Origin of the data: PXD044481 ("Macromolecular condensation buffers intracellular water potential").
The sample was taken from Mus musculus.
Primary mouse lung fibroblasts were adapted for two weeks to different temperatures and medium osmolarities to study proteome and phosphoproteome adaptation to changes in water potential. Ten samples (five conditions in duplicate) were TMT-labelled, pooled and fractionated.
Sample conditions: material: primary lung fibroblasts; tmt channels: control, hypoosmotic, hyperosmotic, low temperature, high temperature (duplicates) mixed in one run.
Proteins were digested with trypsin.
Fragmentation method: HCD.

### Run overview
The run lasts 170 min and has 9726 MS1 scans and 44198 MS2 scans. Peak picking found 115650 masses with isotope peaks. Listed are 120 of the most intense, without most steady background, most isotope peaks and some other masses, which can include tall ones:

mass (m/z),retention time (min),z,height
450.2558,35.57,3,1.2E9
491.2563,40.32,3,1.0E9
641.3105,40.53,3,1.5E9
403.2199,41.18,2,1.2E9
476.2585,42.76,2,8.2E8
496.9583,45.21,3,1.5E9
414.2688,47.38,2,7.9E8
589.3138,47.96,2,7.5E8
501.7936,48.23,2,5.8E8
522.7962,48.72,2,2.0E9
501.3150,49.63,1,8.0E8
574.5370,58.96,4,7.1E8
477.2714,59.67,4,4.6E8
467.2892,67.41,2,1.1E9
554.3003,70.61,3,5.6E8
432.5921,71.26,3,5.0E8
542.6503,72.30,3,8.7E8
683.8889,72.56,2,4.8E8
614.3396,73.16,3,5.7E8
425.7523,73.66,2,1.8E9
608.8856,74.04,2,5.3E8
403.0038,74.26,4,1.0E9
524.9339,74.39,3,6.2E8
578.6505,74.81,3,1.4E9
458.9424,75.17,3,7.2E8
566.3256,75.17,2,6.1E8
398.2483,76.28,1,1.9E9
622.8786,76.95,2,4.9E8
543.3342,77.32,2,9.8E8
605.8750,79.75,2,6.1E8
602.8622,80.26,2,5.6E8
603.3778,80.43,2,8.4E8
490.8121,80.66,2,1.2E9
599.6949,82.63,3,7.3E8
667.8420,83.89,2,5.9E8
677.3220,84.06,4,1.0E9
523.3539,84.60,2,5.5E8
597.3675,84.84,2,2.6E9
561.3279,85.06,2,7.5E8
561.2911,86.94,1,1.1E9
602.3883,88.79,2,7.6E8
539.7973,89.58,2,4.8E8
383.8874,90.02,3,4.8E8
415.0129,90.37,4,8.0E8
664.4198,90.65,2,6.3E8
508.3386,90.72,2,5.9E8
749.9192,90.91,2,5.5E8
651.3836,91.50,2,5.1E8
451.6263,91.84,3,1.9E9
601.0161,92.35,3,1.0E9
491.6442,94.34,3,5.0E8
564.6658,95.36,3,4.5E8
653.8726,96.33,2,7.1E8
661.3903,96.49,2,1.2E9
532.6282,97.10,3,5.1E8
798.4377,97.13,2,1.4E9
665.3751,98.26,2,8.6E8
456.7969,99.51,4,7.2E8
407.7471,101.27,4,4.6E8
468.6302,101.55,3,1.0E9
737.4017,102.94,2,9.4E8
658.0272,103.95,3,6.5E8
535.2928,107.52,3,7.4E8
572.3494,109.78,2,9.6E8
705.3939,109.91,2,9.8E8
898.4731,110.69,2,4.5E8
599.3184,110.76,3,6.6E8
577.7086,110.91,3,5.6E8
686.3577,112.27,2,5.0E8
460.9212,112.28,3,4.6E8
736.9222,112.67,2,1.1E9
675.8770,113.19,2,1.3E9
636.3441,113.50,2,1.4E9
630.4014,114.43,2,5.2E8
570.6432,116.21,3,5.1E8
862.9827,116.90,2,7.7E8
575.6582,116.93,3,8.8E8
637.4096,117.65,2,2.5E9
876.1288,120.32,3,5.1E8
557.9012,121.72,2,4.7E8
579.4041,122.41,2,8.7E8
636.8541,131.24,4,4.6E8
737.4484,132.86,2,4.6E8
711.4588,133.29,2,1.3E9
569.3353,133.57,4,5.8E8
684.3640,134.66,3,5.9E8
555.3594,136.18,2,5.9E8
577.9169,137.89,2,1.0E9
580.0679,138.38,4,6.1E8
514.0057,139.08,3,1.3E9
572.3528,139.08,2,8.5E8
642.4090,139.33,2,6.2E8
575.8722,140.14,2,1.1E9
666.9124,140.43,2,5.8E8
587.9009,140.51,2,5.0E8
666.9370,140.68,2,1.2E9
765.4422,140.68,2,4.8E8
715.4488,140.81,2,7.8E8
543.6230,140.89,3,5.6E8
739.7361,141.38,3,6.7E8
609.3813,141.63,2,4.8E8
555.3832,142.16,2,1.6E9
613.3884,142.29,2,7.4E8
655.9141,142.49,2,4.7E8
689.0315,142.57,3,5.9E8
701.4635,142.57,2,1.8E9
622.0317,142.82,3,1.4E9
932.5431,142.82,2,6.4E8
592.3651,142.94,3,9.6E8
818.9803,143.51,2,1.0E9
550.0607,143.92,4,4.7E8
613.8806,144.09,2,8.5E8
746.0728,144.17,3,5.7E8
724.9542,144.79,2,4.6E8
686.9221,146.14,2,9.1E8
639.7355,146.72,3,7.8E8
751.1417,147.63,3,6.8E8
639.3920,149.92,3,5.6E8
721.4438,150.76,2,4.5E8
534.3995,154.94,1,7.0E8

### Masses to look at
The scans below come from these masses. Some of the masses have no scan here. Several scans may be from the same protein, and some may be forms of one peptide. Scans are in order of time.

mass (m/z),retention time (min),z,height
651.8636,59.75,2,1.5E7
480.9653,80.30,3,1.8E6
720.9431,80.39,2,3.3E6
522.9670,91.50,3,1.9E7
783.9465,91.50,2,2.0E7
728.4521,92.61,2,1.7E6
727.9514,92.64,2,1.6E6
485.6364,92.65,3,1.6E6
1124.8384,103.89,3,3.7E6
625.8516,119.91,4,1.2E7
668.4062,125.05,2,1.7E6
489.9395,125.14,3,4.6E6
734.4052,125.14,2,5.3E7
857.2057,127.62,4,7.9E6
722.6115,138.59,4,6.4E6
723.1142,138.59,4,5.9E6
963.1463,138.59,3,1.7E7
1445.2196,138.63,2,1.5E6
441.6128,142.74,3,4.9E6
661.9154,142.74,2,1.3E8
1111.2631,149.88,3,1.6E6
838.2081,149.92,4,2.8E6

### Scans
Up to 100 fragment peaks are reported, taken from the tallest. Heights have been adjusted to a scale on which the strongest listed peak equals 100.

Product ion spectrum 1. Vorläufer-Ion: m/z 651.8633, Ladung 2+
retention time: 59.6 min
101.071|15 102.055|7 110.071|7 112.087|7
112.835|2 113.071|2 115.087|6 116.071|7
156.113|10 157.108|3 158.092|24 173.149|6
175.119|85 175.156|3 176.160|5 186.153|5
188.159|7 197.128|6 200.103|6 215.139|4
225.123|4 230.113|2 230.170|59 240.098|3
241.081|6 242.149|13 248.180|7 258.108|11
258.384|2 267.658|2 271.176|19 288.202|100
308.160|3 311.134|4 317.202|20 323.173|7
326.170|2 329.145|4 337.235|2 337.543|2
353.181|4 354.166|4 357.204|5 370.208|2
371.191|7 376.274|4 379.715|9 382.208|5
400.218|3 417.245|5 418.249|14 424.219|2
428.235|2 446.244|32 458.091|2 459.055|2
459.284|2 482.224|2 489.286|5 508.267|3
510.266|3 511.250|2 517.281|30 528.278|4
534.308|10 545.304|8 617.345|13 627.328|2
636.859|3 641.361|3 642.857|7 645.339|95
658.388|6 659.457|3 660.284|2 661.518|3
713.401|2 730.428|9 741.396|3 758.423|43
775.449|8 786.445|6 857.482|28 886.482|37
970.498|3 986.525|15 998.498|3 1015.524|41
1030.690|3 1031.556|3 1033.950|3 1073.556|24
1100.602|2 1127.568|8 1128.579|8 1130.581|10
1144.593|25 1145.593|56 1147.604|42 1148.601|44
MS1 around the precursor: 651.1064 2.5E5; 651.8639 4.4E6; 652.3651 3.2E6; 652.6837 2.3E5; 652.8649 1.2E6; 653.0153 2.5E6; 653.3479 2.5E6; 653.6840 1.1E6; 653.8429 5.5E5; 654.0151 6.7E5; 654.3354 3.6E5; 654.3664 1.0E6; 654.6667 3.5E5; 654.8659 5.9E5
Rank 1: (tmt)-SEAQLQEIR [0.99]
Ions assigned:
ion	m/z
imm(Q)	101.071
imm(E)	102.055
imm(R-NH3)	112.087
y1-H2O	157.108
y1-NH3	158.092
y1	175.119
AQ internal	200.103
QE-CO internal	230.113
tag ion	230.170
QE-H2O internal	240.098
QL internal	242.149
QE internal	258.108
y2-NH3	271.176
y2	288.202
EAQ-H2O internal	311.134
b1	317.202
EAQ internal	329.145
LQE-H2O internal	353.181
QLQ internal	370.208
LQE internal	371.191
y3-NH3	400.218
y3	417.245
a2	418.249
b2-H2O	428.235
b2	446.244
a3	489.286
b3	517.281
y4-NH3	528.278
y4	545.304
a4	617.345
b4-H2O	627.328
y5-NH3	641.361
p-H2O^2+	642.857
b4	645.339
y5	658.388
a5	730.428
b5-NH3	741.396
b5	758.423
y6	786.445
y7	857.482
b6	886.482
y8	986.525
b7-NH3	998.498
b7	1015.524

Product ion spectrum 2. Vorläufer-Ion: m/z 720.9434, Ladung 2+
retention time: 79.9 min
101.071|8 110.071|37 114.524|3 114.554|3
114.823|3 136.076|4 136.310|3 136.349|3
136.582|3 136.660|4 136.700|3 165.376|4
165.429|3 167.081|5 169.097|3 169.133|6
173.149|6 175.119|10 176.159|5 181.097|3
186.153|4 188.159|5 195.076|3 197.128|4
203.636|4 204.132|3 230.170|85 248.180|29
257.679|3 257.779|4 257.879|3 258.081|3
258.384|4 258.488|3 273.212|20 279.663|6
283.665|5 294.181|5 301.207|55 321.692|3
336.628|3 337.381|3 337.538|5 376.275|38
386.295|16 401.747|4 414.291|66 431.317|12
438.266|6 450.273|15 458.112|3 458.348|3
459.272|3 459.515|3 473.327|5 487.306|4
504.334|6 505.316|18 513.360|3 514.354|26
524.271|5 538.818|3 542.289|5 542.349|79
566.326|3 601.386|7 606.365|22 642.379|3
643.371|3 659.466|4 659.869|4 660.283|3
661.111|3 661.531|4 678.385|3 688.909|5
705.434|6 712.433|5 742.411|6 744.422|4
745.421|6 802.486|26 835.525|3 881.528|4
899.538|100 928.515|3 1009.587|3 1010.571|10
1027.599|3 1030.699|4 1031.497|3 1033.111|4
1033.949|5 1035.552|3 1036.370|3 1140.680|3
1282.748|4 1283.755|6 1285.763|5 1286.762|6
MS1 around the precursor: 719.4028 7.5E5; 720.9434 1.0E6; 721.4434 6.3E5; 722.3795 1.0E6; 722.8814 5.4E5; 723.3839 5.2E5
Rank 1: (tmt)-ALQPPVTEK(tmt) [0.99]
Ions assigned:
ion	m/z
imm(Q)	101.071
PV-CO internal	169.133
PV internal	197.128
tag ion	230.170
a1	273.212
PPV internal	294.181
b1	301.207
y1	376.275
a2	386.295
y5^2+	401.747
b2	414.291
y6^2+	450.273
y2-H2O	487.306
y2	505.316
a3	514.354
PPVTE internal	524.271
b3	542.349
y3	606.365
y4	705.434
p-NH3^2+	712.433
y5	802.486
b6	835.525
y6-H2O	881.528
y6	899.538
y7-H2O	1009.587
y7-NH3	1010.571
y7	1027.599
y8	1140.680

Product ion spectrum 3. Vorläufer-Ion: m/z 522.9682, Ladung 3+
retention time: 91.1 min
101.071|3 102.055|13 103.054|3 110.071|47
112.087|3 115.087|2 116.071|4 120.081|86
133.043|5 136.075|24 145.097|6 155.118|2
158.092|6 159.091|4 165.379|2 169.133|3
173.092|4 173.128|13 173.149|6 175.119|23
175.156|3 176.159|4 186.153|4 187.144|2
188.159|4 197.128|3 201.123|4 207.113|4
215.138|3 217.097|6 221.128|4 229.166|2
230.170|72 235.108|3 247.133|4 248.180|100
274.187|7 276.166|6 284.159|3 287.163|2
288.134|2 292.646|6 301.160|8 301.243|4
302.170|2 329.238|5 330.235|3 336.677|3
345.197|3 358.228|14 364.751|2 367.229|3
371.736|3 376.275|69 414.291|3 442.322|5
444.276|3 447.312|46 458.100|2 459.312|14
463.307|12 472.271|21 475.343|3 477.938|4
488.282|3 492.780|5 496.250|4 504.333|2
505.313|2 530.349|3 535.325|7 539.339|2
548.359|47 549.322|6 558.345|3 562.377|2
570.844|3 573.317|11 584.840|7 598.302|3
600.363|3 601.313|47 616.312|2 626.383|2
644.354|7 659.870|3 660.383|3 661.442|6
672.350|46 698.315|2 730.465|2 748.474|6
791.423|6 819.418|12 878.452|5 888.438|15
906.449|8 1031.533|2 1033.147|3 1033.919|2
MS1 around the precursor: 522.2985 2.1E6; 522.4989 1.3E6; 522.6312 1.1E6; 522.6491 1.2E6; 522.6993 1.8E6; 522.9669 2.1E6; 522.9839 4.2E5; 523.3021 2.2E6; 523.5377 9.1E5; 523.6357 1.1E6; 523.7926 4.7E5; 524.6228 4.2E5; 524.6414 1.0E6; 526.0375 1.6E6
Rank 1: (tmt)-QNEAFSLTAK(tmt) [0.99]
Ions assigned:
ion	m/z
imm(Q)	101.071
imm(E)	102.055
imm(F)	120.081
TA-CO internal	145.097
TA internal	173.092
SL-CO internal	173.128
LT-CO internal	187.144
LT-H2O internal	197.128
SL internal	201.123
FS-CO internal	207.113
LT internal	215.138
FS-H2O internal	217.097
tag ion	230.170
FS internal	235.108
SLT-H2O internal	284.159
SLT internal	302.170
a1	330.235
b1	358.228
y1	376.275
a2	444.276
y2	447.312
b2	472.271
y3-H2O	530.349
y3	548.359
a3	573.317
b3	601.313
a4	644.354
y4	661.442
b4	672.350
y5-H2O	730.465
y5	748.474
a5	791.423
b5	819.418
a6	878.452
b6-H2O	888.438
b6	906.449

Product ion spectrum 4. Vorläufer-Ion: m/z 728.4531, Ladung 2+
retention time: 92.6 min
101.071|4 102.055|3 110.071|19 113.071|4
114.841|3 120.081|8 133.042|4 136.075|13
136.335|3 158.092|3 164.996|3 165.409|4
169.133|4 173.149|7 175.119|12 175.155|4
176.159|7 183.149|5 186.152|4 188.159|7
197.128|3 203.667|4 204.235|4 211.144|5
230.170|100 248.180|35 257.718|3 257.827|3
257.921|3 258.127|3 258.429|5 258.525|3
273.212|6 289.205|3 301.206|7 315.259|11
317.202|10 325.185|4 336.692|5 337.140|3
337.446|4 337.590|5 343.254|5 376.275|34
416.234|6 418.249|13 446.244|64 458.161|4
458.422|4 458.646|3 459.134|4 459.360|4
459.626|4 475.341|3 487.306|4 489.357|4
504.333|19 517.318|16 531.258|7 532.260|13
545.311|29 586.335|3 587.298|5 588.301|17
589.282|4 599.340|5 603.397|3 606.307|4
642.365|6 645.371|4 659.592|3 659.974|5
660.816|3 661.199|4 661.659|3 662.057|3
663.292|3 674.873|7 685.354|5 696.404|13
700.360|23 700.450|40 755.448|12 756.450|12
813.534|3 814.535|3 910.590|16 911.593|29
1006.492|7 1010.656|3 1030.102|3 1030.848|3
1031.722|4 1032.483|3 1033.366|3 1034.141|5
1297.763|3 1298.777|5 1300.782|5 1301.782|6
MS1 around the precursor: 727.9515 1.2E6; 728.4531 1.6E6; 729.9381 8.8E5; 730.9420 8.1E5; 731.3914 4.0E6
Rank 1: (tmt)-SEVPLPVQK(tmt) with an M+1 precursor [0.99]
Ions assigned:
ion	m/z
imm(Q)	101.071
imm(E)	102.055
tag ion	230.170
a1	289.205
b1	317.202
PVQ internal	325.185
y1	376.275
a2	418.249
b2	446.244
y2-NH3	487.306
y2	504.333
a3	517.318
b3	545.311
y3	603.397
b4	642.365
y4	700.450
b5	755.448
b5 M+1	756.450
y5	813.534
y5 M+1	814.535
y6	910.590
y6 M+1	911.593

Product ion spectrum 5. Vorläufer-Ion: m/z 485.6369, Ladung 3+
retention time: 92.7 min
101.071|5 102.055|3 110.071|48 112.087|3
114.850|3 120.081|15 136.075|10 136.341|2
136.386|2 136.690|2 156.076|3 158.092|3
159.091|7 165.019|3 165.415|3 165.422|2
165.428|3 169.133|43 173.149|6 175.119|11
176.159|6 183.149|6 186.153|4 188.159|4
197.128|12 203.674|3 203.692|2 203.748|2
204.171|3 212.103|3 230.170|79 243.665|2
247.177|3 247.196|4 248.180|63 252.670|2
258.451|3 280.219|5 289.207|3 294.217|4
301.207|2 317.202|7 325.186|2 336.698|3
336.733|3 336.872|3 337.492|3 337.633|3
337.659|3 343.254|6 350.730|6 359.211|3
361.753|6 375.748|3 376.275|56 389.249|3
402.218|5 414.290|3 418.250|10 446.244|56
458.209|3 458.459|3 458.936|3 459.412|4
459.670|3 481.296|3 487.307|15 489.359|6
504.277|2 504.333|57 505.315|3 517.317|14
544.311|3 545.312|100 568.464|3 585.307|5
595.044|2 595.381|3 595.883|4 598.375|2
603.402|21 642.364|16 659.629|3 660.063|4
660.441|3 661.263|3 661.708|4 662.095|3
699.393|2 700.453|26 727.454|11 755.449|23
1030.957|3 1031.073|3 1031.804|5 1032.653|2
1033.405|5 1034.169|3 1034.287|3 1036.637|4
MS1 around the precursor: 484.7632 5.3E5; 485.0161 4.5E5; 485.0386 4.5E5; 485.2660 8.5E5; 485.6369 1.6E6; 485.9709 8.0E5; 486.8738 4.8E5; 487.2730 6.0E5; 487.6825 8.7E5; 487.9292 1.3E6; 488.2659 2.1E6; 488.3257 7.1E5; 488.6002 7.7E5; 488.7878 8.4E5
Rank 1: (tmt)-SEVPLPVQK(tmt) [0.99]
Ions assigned:
ion	m/z
imm(Q)	101.071
imm(E)	102.055
VP-CO internal	169.133
VP internal	197.128
tag ion	230.170
y2^2+	252.670
a1	289.207
b1	317.202
PVQ internal	325.186
y4^2+	350.730
y1	376.275
a2	418.250
b2	446.244
y2-NH3	487.307
y2	504.333
a3	517.317
b3	545.312
y3	603.402
b4	642.364
y4	700.453
a5	727.454
b5	755.449

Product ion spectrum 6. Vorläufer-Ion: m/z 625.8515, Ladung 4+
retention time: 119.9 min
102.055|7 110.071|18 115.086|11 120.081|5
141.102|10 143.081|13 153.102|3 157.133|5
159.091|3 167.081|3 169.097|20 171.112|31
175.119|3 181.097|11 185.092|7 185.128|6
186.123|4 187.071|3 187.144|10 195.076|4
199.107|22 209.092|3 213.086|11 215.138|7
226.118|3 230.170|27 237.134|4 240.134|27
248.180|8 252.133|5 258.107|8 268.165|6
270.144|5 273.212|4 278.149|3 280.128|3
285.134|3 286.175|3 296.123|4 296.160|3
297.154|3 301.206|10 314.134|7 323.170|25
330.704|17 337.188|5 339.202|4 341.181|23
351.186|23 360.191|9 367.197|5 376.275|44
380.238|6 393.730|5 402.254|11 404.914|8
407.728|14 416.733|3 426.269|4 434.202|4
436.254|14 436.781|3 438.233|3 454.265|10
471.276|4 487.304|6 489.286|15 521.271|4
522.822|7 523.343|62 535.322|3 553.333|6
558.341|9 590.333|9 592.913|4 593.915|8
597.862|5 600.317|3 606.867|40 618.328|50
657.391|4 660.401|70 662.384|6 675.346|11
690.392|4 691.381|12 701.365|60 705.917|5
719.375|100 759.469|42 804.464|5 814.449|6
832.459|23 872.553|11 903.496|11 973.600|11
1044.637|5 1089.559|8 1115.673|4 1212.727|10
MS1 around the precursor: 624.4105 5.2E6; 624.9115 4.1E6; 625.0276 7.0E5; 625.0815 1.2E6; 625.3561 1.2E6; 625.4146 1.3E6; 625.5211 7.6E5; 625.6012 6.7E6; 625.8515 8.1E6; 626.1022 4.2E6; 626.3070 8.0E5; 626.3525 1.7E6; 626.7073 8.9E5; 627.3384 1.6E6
Rank 1: no confident match

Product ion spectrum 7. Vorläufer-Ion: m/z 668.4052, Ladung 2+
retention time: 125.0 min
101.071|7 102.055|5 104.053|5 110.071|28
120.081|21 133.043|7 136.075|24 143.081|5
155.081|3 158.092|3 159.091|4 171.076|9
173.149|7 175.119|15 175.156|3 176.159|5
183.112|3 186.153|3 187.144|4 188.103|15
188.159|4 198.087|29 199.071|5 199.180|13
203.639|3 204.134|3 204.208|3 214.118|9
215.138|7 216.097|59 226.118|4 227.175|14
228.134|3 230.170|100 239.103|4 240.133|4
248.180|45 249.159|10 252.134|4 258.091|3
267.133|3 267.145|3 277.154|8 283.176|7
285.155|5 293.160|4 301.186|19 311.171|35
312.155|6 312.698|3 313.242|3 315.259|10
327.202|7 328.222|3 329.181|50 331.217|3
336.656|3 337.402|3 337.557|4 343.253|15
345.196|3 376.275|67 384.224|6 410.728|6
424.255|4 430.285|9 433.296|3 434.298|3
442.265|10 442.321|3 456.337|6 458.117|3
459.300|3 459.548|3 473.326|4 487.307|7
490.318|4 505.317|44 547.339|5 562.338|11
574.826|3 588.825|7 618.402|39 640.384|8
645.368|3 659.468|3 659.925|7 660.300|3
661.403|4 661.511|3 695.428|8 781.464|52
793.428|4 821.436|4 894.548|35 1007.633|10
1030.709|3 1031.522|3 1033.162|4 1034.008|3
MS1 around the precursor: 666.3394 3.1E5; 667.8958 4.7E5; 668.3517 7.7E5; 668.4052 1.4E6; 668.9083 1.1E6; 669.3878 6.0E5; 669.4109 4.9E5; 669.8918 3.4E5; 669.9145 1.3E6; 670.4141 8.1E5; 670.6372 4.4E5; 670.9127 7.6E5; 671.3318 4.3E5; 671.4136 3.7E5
Rank 1: NTLIIYLEK(tmt) [0.99]
Ions assigned:
ion	m/z
imm(E)	102.055
imm(Y)	136.075
TL-CO internal	187.144
a2	188.103
b2-H2O	198.087
b2-NH3	199.071
LI-CO internal	199.180
TL internal	215.138
b2	216.097
LI internal	227.175
tag ion	230.170
IY-CO internal	249.159
IY internal	277.154
a3	301.186
b3-H2O	311.171
b3-NH3	312.155
TLI internal	328.222
b3	329.181
y1	376.275
b4-H2O	424.255
b4	442.265
y2-H2O	487.307
y2	505.317
y3	618.402
y4	781.464
y5	894.548
y6	1007.633

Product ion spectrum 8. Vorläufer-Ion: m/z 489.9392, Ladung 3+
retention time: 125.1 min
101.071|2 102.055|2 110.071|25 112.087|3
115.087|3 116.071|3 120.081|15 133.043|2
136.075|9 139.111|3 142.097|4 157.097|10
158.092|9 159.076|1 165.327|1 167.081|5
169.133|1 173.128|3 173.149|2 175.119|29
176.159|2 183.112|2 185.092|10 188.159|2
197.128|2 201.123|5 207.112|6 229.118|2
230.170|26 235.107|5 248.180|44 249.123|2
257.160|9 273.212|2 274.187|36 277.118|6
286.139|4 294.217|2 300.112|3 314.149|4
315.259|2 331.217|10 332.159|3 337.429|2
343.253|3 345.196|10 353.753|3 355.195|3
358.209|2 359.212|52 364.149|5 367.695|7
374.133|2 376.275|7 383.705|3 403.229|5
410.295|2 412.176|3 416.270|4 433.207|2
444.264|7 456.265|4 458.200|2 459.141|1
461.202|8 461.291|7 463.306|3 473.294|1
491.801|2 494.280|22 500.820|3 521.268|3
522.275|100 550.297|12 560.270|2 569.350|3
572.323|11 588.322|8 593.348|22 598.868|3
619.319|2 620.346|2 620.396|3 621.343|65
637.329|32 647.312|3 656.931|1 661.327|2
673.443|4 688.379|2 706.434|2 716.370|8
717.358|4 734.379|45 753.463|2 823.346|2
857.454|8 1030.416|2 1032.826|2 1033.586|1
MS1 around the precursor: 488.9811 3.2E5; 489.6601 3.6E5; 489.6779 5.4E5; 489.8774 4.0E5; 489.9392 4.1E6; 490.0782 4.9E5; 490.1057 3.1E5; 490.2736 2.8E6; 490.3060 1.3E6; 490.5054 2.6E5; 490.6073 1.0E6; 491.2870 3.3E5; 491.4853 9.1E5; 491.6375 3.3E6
Rank 1: (tmt)-EYVLPSFEVR [0.99]
Ions assigned:
ion	m/z
imm(E)	102.055
imm(R-NH3)	112.087
imm(F)	120.081
imm(Y)	136.075
PS-CO internal	157.097
y1-NH3	158.092
PS-H2O internal	167.081
y1	175.119
PS internal	185.092
EV-CO internal	201.123
SF-CO internal	207.112
EV internal	229.118
tag ion	230.170
SF internal	235.107
FE-CO internal	249.123
y2-NH3	257.160
y2	274.187
FE internal	277.118
PSF-H2O internal	314.149
a1	331.217
PSF internal	332.159
b1	359.212
SFE internal	364.149
y6^2+	367.695
y3	403.229
PSFE internal	461.202
a2	494.280
b2	522.275
y4	550.297
PSFEV internal	560.270
a3	593.348
y5-H2O	619.319
b3	621.343
y5	637.329
y6-H2O	716.370
y6-NH3	717.358
y6	734.379

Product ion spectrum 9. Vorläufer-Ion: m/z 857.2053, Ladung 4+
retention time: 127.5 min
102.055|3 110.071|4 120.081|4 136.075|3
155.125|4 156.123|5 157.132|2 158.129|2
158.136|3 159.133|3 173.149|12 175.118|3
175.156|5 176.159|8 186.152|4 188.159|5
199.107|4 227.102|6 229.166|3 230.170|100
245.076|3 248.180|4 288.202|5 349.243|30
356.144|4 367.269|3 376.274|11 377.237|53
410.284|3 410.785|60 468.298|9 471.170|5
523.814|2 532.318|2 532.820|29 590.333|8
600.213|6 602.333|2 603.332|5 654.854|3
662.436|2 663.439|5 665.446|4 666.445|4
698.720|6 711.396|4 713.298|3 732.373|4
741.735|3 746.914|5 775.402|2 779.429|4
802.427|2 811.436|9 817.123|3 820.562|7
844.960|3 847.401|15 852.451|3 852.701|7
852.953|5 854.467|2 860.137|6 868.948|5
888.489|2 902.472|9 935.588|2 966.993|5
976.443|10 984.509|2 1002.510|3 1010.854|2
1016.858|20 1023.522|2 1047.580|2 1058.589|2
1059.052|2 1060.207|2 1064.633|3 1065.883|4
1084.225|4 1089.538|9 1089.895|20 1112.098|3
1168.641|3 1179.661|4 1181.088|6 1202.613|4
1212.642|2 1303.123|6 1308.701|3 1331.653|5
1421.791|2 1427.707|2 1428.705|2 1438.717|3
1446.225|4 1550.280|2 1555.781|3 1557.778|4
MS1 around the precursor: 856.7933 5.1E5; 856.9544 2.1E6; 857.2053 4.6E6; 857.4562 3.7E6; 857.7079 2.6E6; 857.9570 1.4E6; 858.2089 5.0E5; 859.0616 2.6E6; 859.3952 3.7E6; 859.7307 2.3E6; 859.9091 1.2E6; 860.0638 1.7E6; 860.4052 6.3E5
Rank 1: (tmt)-FPEEDEILEK(tmt)DEALEDEDSK(tmt)K(tmt) with an M+1 precursor [0.99]
Ions assigned:
ion	m/z
imm(E)	102.055
imm(F)	120.081
PE-CO internal	199.107
PE internal	227.102
tag ion	230.170
ED internal	245.076
a1	349.243
PEE internal	356.144
y2^2+	367.269
y1	376.274
b1	377.237
y3^2+	410.785
y4^2+	468.298
PEED internal	471.170
y5-H2O^2+	523.814
y5^2+	532.820
y6^2+	590.333
PEEDE internal	600.213
EK(tmt)D internal	602.333
b3	603.332
y7^2+	654.854
y12^3+	698.720
y8^2+	711.396
PEEDEI internal	713.298
b4	732.373
y13^3+	741.735
y9^2+	746.914
y14^3+	779.429
y10-H2O^2+	802.427
y10^2+	811.436
y15^3+	817.123
y3	820.562
b10^2+	844.960
b5	847.401
p-H2O^4+	852.451
p-NH3^4+	852.701
p-NH3^4+ M+1	852.953
y16^3+	860.137
y11^2+	868.948
b11^2+	902.472
y4	935.588
b12^2+	966.993
b6	976.443
y19^3+	984.509
b13^2+	1002.510
y20^3+	1016.858
y12^2+	1047.580
b14^2+	1059.052
y5	1064.633
y13^2+	1112.098
y14^2+	1168.641
y6	1179.661
b16^2+	1181.088
b8	1202.613
b18^2+	1303.123
y7	1308.701
b9	1331.653
y8	1421.791

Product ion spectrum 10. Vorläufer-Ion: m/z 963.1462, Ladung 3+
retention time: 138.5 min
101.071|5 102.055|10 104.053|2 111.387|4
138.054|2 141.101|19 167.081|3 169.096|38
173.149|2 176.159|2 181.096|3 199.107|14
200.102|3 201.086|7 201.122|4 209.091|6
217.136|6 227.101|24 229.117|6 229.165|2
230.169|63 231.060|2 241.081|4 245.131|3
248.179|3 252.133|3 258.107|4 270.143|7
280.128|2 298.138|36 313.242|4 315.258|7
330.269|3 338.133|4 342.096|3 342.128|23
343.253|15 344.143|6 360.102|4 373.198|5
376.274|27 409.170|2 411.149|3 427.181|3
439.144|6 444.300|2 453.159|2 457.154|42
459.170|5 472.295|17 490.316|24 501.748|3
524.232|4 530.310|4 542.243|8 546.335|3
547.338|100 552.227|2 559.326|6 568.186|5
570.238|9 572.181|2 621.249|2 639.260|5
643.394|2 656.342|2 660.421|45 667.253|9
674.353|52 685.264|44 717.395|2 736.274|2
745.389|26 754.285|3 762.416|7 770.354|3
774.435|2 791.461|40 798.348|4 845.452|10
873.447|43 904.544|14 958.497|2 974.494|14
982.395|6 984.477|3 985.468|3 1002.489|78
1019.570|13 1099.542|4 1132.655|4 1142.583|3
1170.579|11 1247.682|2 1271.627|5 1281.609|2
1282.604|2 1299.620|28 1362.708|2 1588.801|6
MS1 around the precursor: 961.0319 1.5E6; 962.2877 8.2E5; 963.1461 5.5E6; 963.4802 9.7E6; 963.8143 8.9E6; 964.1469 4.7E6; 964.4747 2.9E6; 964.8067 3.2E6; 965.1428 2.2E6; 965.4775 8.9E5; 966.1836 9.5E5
Rank 1: (tmt)-IESDAQEPAEPEDDLDIMLGNK(tmt) [0.99]
Ions assigned:
ion	m/z
imm(Q)	101.071
imm(E)	102.055
imm(M)	104.053
PA-CO internal	141.101
PA internal	169.096
EP-CO internal	199.107
AQ internal	200.102
AE internal	201.086
DL-CO internal	201.122
EP-H2O internal	209.091
IM-CO internal	217.136
EP internal	227.101
DL internal	229.117
tag ion	230.169
DD internal	231.060
IM internal	245.131
QE internal	258.107
EPA-H2O internal	280.128
EPA internal	298.138
a1	315.258
PED internal	342.128
b1	343.253
DDL internal	344.143
EDD internal	360.102
y1	376.274
EPAE internal	427.181
a2	444.300
PEDD internal	457.154
DDLD internal	459.170
b2	472.295
y2	490.316
PAEPE internal	524.232
y3-NH3	530.310
y3	547.338
b3	559.326
PEDDL internal	570.238
PAEPED internal	639.260
y4-NH3	643.394
b4-H2O	656.342
y4	660.421
b4	674.353
PEDDLD internal	685.264
a5	717.395
b5	745.389
y5-NH3	774.435
y5	791.461
a6	845.452
b6	873.447
y6	904.544
a7	974.494
b7-H2O	984.477
b7-NH3	985.468
b7	1002.489
y7	1019.570
b8	1099.542
y8	1132.655
a9	1142.583
b9	1170.579
y9	1247.682
a10	1271.627
b10-H2O	1281.609
b10-NH3	1282.604
b10	1299.620
y10	1362.708
y12	1588.801

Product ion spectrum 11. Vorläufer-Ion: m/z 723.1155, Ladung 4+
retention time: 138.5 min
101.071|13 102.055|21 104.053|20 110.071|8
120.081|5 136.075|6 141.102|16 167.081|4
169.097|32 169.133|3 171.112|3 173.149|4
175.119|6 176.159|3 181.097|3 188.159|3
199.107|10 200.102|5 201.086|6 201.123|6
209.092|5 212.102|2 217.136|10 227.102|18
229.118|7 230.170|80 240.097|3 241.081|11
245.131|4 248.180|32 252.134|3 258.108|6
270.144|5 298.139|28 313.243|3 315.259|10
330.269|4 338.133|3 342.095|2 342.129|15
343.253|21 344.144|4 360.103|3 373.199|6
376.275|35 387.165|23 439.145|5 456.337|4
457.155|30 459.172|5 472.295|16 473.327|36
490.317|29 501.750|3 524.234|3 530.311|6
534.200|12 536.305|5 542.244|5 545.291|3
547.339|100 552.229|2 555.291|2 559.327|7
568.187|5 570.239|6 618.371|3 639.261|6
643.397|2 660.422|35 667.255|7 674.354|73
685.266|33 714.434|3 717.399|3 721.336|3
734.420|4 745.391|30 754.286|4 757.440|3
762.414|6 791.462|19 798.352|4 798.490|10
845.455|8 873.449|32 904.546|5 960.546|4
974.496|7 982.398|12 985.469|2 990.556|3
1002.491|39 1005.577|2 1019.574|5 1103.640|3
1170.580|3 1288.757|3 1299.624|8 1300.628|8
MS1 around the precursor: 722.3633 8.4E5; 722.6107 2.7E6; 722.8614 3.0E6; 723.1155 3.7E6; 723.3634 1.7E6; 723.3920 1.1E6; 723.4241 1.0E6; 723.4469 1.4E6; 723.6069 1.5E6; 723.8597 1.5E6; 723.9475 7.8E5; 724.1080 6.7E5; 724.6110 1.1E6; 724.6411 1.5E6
Rank 1: (tmt)-IESDAQEPAEPEDDLDIMLGNK(tmt) with an M+2 precursor [0.99]
Ions assigned:
ion	m/z
imm(Q)	101.071
imm(E)	102.055
imm(M)	104.053
PA-CO internal	141.102
PA internal	169.097
LG internal	171.112
EP-CO internal	199.107
AQ internal	200.102
AE internal	201.086
DL-CO internal	201.123
EP-H2O internal	209.092
IM-CO internal	217.136
EP internal	227.102
DL internal	229.118
tag ion	230.170
QE-H2O internal	240.097
IM internal	245.131
QE internal	258.108
EPA internal	298.139
a1	315.259
EDD-H2O internal	342.095
PED internal	342.129
b1	343.253
DDL internal	344.144
EDD internal	360.103
y1	376.275
PEDD internal	457.155
DDLD internal	459.172
b2	472.295
y2	490.317
PAEPE internal	524.234
y3-NH3	530.311
y3	547.339
b3	559.327
PEDDL internal	570.239
PAEPED internal	639.261
y4-NH3	643.397
y4	660.422
b4	674.354
PEDDLD internal	685.266
a5	717.399
b5	745.391
y5	791.462
a6	845.455
b6	873.449
y6	904.546
a7	974.496
b7-NH3	985.469
b7	1002.491
y7	1019.574
b9	1170.580
b10	1299.624
b10 M+1	1300.628

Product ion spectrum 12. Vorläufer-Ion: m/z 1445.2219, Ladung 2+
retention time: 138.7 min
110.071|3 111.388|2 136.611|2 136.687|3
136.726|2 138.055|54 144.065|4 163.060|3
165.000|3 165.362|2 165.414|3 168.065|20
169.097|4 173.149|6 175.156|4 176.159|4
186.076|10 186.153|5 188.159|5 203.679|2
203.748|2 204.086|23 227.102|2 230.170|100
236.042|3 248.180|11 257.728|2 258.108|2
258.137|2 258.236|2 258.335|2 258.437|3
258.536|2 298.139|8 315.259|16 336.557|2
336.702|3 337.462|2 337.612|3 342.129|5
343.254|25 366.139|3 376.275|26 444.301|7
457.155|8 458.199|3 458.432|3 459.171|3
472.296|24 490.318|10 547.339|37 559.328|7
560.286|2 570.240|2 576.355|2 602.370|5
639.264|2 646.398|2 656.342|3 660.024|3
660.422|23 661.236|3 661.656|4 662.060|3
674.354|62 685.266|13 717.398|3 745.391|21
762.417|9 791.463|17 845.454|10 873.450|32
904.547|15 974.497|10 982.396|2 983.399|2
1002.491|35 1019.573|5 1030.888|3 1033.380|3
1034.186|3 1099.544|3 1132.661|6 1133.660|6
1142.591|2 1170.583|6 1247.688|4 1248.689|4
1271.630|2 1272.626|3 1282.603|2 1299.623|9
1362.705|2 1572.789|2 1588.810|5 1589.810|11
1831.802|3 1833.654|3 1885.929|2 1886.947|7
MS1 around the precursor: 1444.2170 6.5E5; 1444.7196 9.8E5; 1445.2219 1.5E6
Rank 1: (tmt)-IESDAQEPAEPEDDLDIMLGNK(tmt) with an M+2 precursor [0.99]
Ions assigned:
ion	m/z
PA internal	169.097
EP internal	227.102
tag ion	230.170
QE internal	258.108
EPA internal	298.139
a1	315.259
PED internal	342.129
b1	343.254
y1	376.275
a2	444.301
PEDD internal	457.155
DDLD internal	459.171
b2	472.296
y2	490.318
y3	547.339
b3	559.328
PEDDL internal	570.240
PAEPED internal	639.264
b4-H2O	656.342
y4	660.422
b4	674.354
PEDDLD internal	685.266
a5	717.398
b5	745.391
y5	791.463
a6	845.454
b6	873.450
y6	904.547
a7	974.497
b7	1002.491
y7	1019.573
b8	1099.544
y8	1132.661
y8 M+1	1133.660
a9	1142.591
b9	1170.583
y9	1247.688
y9 M+1	1248.689
a10	1271.630
a10 M+1	1272.626
b10-NH3	1282.603
b10	1299.623
y10	1362.705
y12	1588.810
y12 M+1	1589.810
y15	1885.929
y15 M+1	1886.947

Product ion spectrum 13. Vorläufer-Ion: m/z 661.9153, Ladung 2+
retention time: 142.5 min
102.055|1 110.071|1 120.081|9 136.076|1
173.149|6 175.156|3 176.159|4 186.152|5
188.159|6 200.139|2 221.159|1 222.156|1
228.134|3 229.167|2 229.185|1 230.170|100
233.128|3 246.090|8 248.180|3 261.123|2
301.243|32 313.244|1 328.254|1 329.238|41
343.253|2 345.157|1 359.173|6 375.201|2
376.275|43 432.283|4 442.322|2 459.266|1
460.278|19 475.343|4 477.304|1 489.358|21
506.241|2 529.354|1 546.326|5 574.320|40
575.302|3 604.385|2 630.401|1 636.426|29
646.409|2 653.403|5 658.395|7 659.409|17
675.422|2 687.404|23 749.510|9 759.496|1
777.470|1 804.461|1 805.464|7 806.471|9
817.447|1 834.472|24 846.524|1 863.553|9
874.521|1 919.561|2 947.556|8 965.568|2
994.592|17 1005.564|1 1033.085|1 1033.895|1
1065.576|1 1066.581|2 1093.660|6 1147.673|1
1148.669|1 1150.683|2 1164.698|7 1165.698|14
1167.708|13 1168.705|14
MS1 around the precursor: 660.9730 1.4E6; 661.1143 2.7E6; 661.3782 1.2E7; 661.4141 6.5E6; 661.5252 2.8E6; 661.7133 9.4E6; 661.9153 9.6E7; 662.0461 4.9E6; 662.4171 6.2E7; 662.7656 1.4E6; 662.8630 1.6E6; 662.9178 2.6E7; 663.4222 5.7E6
Rank 1: (tmt)-VMNIFLK(tmt) [0.99]
Ions assigned:
ion	m/z
imm(F)	120.081
NI-CO internal	200.139
NI internal	228.134
tag ion	230.170
MN internal	246.090
a1	301.243
b1	329.238
MNI internal	359.173
NIF internal	375.201
y1	376.275
y5^2+	432.283
b2	460.278
y2	489.358
MNIF internal	506.241
a3	546.326
b3	574.320
y3	636.426
p-NH3^2+	653.403
a4	659.409
b4	687.404
y4	749.510
b5-NH3	817.447
b5	834.472
y5-NH3	846.524
y5	863.553
a6	919.561
b6	947.556
y6	994.592
Likely interfering peptide: (tmt)-LVSEFPYIEAEVK(tmt) (3+), giving b2 442.322, y2 475.343, b3 529.354, y3 604.385, b4 658.395, y4 675.422, y5 804.461, b5 805.464, b7 1065.576

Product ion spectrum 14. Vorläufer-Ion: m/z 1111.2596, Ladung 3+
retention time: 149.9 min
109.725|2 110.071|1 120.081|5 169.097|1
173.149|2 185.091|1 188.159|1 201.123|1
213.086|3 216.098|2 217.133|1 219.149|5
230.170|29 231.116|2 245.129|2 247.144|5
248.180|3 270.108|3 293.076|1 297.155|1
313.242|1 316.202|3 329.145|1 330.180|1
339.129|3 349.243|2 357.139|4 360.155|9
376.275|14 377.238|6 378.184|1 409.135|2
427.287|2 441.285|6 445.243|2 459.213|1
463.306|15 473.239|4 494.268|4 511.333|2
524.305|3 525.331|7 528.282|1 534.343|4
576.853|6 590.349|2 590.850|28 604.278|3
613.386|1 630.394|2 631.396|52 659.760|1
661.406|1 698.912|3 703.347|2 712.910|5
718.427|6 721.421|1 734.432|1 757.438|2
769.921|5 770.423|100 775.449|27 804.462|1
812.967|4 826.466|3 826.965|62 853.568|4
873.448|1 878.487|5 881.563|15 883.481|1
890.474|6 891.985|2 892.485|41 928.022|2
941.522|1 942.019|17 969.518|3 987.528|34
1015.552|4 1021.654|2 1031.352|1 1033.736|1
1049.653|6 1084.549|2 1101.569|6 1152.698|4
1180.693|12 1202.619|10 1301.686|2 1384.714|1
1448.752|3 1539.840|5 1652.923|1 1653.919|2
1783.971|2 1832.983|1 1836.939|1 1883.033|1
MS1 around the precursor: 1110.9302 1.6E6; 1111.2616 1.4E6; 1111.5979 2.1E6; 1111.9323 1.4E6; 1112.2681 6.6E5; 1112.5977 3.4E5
Rank 1: (tmt)-FFK(tmt)PAMPFDLMVFVTNPDGSPASK(tmt) with an M+1 precursor [0.90]
Ions assigned:
ion	m/z
imm(F)	120.081
PA internal	169.097
SP internal	185.091
VT internal	201.123
PD internal	213.086
TN internal	216.098
PF-CO internal	217.133
VF-CO internal	219.149
tag ion	230.170
MV internal	231.116
PF internal	245.129
VF internal	247.144
PDG internal	270.108
y4^2+	316.202
a1	349.243
PDGS internal	357.139
PFD internal	360.155
y1	376.275
b1	377.238
MVF internal	378.184
b3^2+	441.285
y2	463.306
PFDL internal	473.239
y8^2+	494.268
b2	524.305
b5^2+	525.331
y3	534.343
b6^2+	590.850
PFDLM internal	604.278
y4-H2O	613.386
y4	631.396
PFDLMV internal	703.347
b8^2+	712.910
y5	718.427
y6-H2O	757.438
b9^2+	770.423
y6	775.449
b10^2+	826.965
a3	853.568
y7-NH3	873.448
b3	881.563
b11-H2O^2+	883.481
y7	890.474
b11^2+	892.485
b12^2+	942.019
y8-H2O	969.518
y8	987.528
b13^2+	1015.552
a5	1021.654
b5	1049.653
y9-NH3	1084.549
y9	1101.569
a6	1152.698
b6	1180.693
y10	1202.619
y11	1301.686
y12	1448.752
b9	1539.840
b10	1652.923
b10 M+1	1653.919
b11	1783.971
b12	1883.033

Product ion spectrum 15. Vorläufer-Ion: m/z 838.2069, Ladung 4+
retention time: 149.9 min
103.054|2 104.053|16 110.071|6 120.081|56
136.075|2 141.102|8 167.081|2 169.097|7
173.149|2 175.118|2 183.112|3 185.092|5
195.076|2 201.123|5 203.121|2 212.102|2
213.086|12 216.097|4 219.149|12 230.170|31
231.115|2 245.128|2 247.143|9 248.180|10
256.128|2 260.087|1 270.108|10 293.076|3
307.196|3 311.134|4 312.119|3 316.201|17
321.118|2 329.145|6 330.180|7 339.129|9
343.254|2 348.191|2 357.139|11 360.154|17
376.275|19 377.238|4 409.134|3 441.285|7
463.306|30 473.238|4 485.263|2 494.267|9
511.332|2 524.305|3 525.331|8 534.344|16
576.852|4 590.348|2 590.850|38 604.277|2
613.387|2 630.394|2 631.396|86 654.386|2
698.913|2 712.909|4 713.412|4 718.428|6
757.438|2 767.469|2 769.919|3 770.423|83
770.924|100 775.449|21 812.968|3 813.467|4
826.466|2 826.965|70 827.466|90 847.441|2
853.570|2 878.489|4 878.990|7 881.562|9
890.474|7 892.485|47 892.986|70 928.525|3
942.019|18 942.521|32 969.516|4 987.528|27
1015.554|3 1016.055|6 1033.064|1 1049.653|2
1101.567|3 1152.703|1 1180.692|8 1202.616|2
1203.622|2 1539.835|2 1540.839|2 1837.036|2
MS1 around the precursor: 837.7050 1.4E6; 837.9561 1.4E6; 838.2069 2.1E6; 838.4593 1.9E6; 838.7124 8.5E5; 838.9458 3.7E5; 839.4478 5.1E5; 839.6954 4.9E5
Rank 1: (tmt)-FFK(tmt)PAMPFDLM(ox)VFVTNPDGSPASK(tmt) with an M+3 precursor [0.90]
Ions assigned:
ion	m/z
imm(M)	104.053
imm(F)	120.081
PA-CO internal	141.102
SP-H2O internal	167.081
PA internal	169.097
VT-H2O internal	183.112
SP internal	185.092
VT internal	201.123
NP internal	212.102
PD internal	213.086
TN internal	216.097
VF-CO internal	219.149
tag ion	230.170
PF internal	245.128
VF internal	247.143
SPA internal	256.128
DGS internal	260.087
PDG internal	270.108
y4-H2O^2+	307.196
y4^2+	316.201
FVT-H2O internal	330.180
FVT internal	348.191
PDGS internal	357.139
PFD internal	360.154
y1	376.275
b1	377.238
b3^2+	441.285
y2	463.306
PFDL internal	473.238
y8-H2O^2+	485.263
y8^2+	494.267
b2	524.305
b5^2+	525.331
y3	534.344
b6^2+	590.850
y4-H2O	613.387
y4	631.396
b8^2+	712.909
b8^2+ M+1	713.412
y5	718.428
y6-H2O	757.438
b9^2+	770.423
b9^2+ M+1	770.924
y6	775.449
b10^2+	826.965
b10^2+ M+1	827.466
a3	853.570
b3	881.562
y7	890.474
y8-H2O	969.516
y8	987.528
b5	1049.653
y9	1101.567
a6	1152.703
b6	1180.692
y10	1202.616
y10 M+1	1203.622
b9	1539.835
b9 M+1	1540.839

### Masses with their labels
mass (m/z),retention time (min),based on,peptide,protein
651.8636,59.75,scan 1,(tmt)-SEAQLQEIR,Nup214
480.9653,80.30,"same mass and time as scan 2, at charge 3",(tmt)-ALQPPVTEK(tmt),Nup214
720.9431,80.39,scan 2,(tmt)-ALQPPVTEK(tmt),Nup214
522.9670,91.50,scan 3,(tmt)-QNEAFSLTAK(tmt),C3
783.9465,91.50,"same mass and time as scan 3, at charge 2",(tmt)-QNEAFSLTAK(tmt),C3
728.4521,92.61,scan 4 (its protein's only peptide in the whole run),(tmt)-SEVPLPVQK(tmt) with an M+1 precursor,Marf1 (rests on one peptide)
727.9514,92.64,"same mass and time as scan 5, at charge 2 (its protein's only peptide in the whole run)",(tmt)-SEVPLPVQK(tmt),Marf1 (rests on one peptide)
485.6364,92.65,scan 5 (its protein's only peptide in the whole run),(tmt)-SEVPLPVQK(tmt),Marf1 (rests on one peptide)
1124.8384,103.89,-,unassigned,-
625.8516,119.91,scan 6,unassigned,-
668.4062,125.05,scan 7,NTLIIYLEK(tmt),C3
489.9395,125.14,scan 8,(tmt)-EYVLPSFEVR,C3
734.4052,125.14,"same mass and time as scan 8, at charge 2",(tmt)-EYVLPSFEVR,C3
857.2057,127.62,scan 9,(tmt)-FPEEDEILEK(tmt)DEALEDEDSK(tmt)K(tmt) with an M+1 precursor,Eif2s2
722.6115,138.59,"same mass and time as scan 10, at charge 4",(tmt)-IESDAQEPAEPEDDLDIMLGNK(tmt),Eif2s2
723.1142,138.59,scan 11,(tmt)-IESDAQEPAEPEDDLDIMLGNK(tmt) with an M+2 precursor,Eif2s2
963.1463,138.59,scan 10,(tmt)-IESDAQEPAEPEDDLDIMLGNK(tmt),Eif2s2
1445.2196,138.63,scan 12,(tmt)-IESDAQEPAEPEDDLDIMLGNK(tmt) with an M+2 precursor,Eif2s2
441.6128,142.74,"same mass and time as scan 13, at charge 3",(tmt)-VMNIFLK(tmt),C3
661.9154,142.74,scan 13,(tmt)-VMNIFLK(tmt),C3
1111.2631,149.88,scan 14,(tmt)-FFK(tmt)PAMPFDLMVFVTNPDGSPASK(tmt) with an M+1 precursor,C3
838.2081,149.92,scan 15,(tmt)-FFK(tmt)PAMPFDLM(ox)VFVTNPDGSPASK(tmt) with an M+3 precursor,C3

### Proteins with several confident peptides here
- Scans 1 and 2: 2 peptides of Nuclear pore complex protein Nup214 (Nup214, Q80U93). These scans cover residues 677-685 and 801-809 of its 2085 residues.
- Scans 3, 7, 8, 13, 14 and 15: 5 peptides of Complement C3 (C3, P01027). These scans cover residues 227-236, 364-387, 790-796, 1326-1335 and 1442-1450 of its 1663 residues.
- Scans 9, 10, 11 and 12: 2 peptides of Eukaryotic translation initiation factor 2 subunit 2 (Eif2s2, Q99L45). These scans cover residues 103-124 and 133-153 of its 331 residues.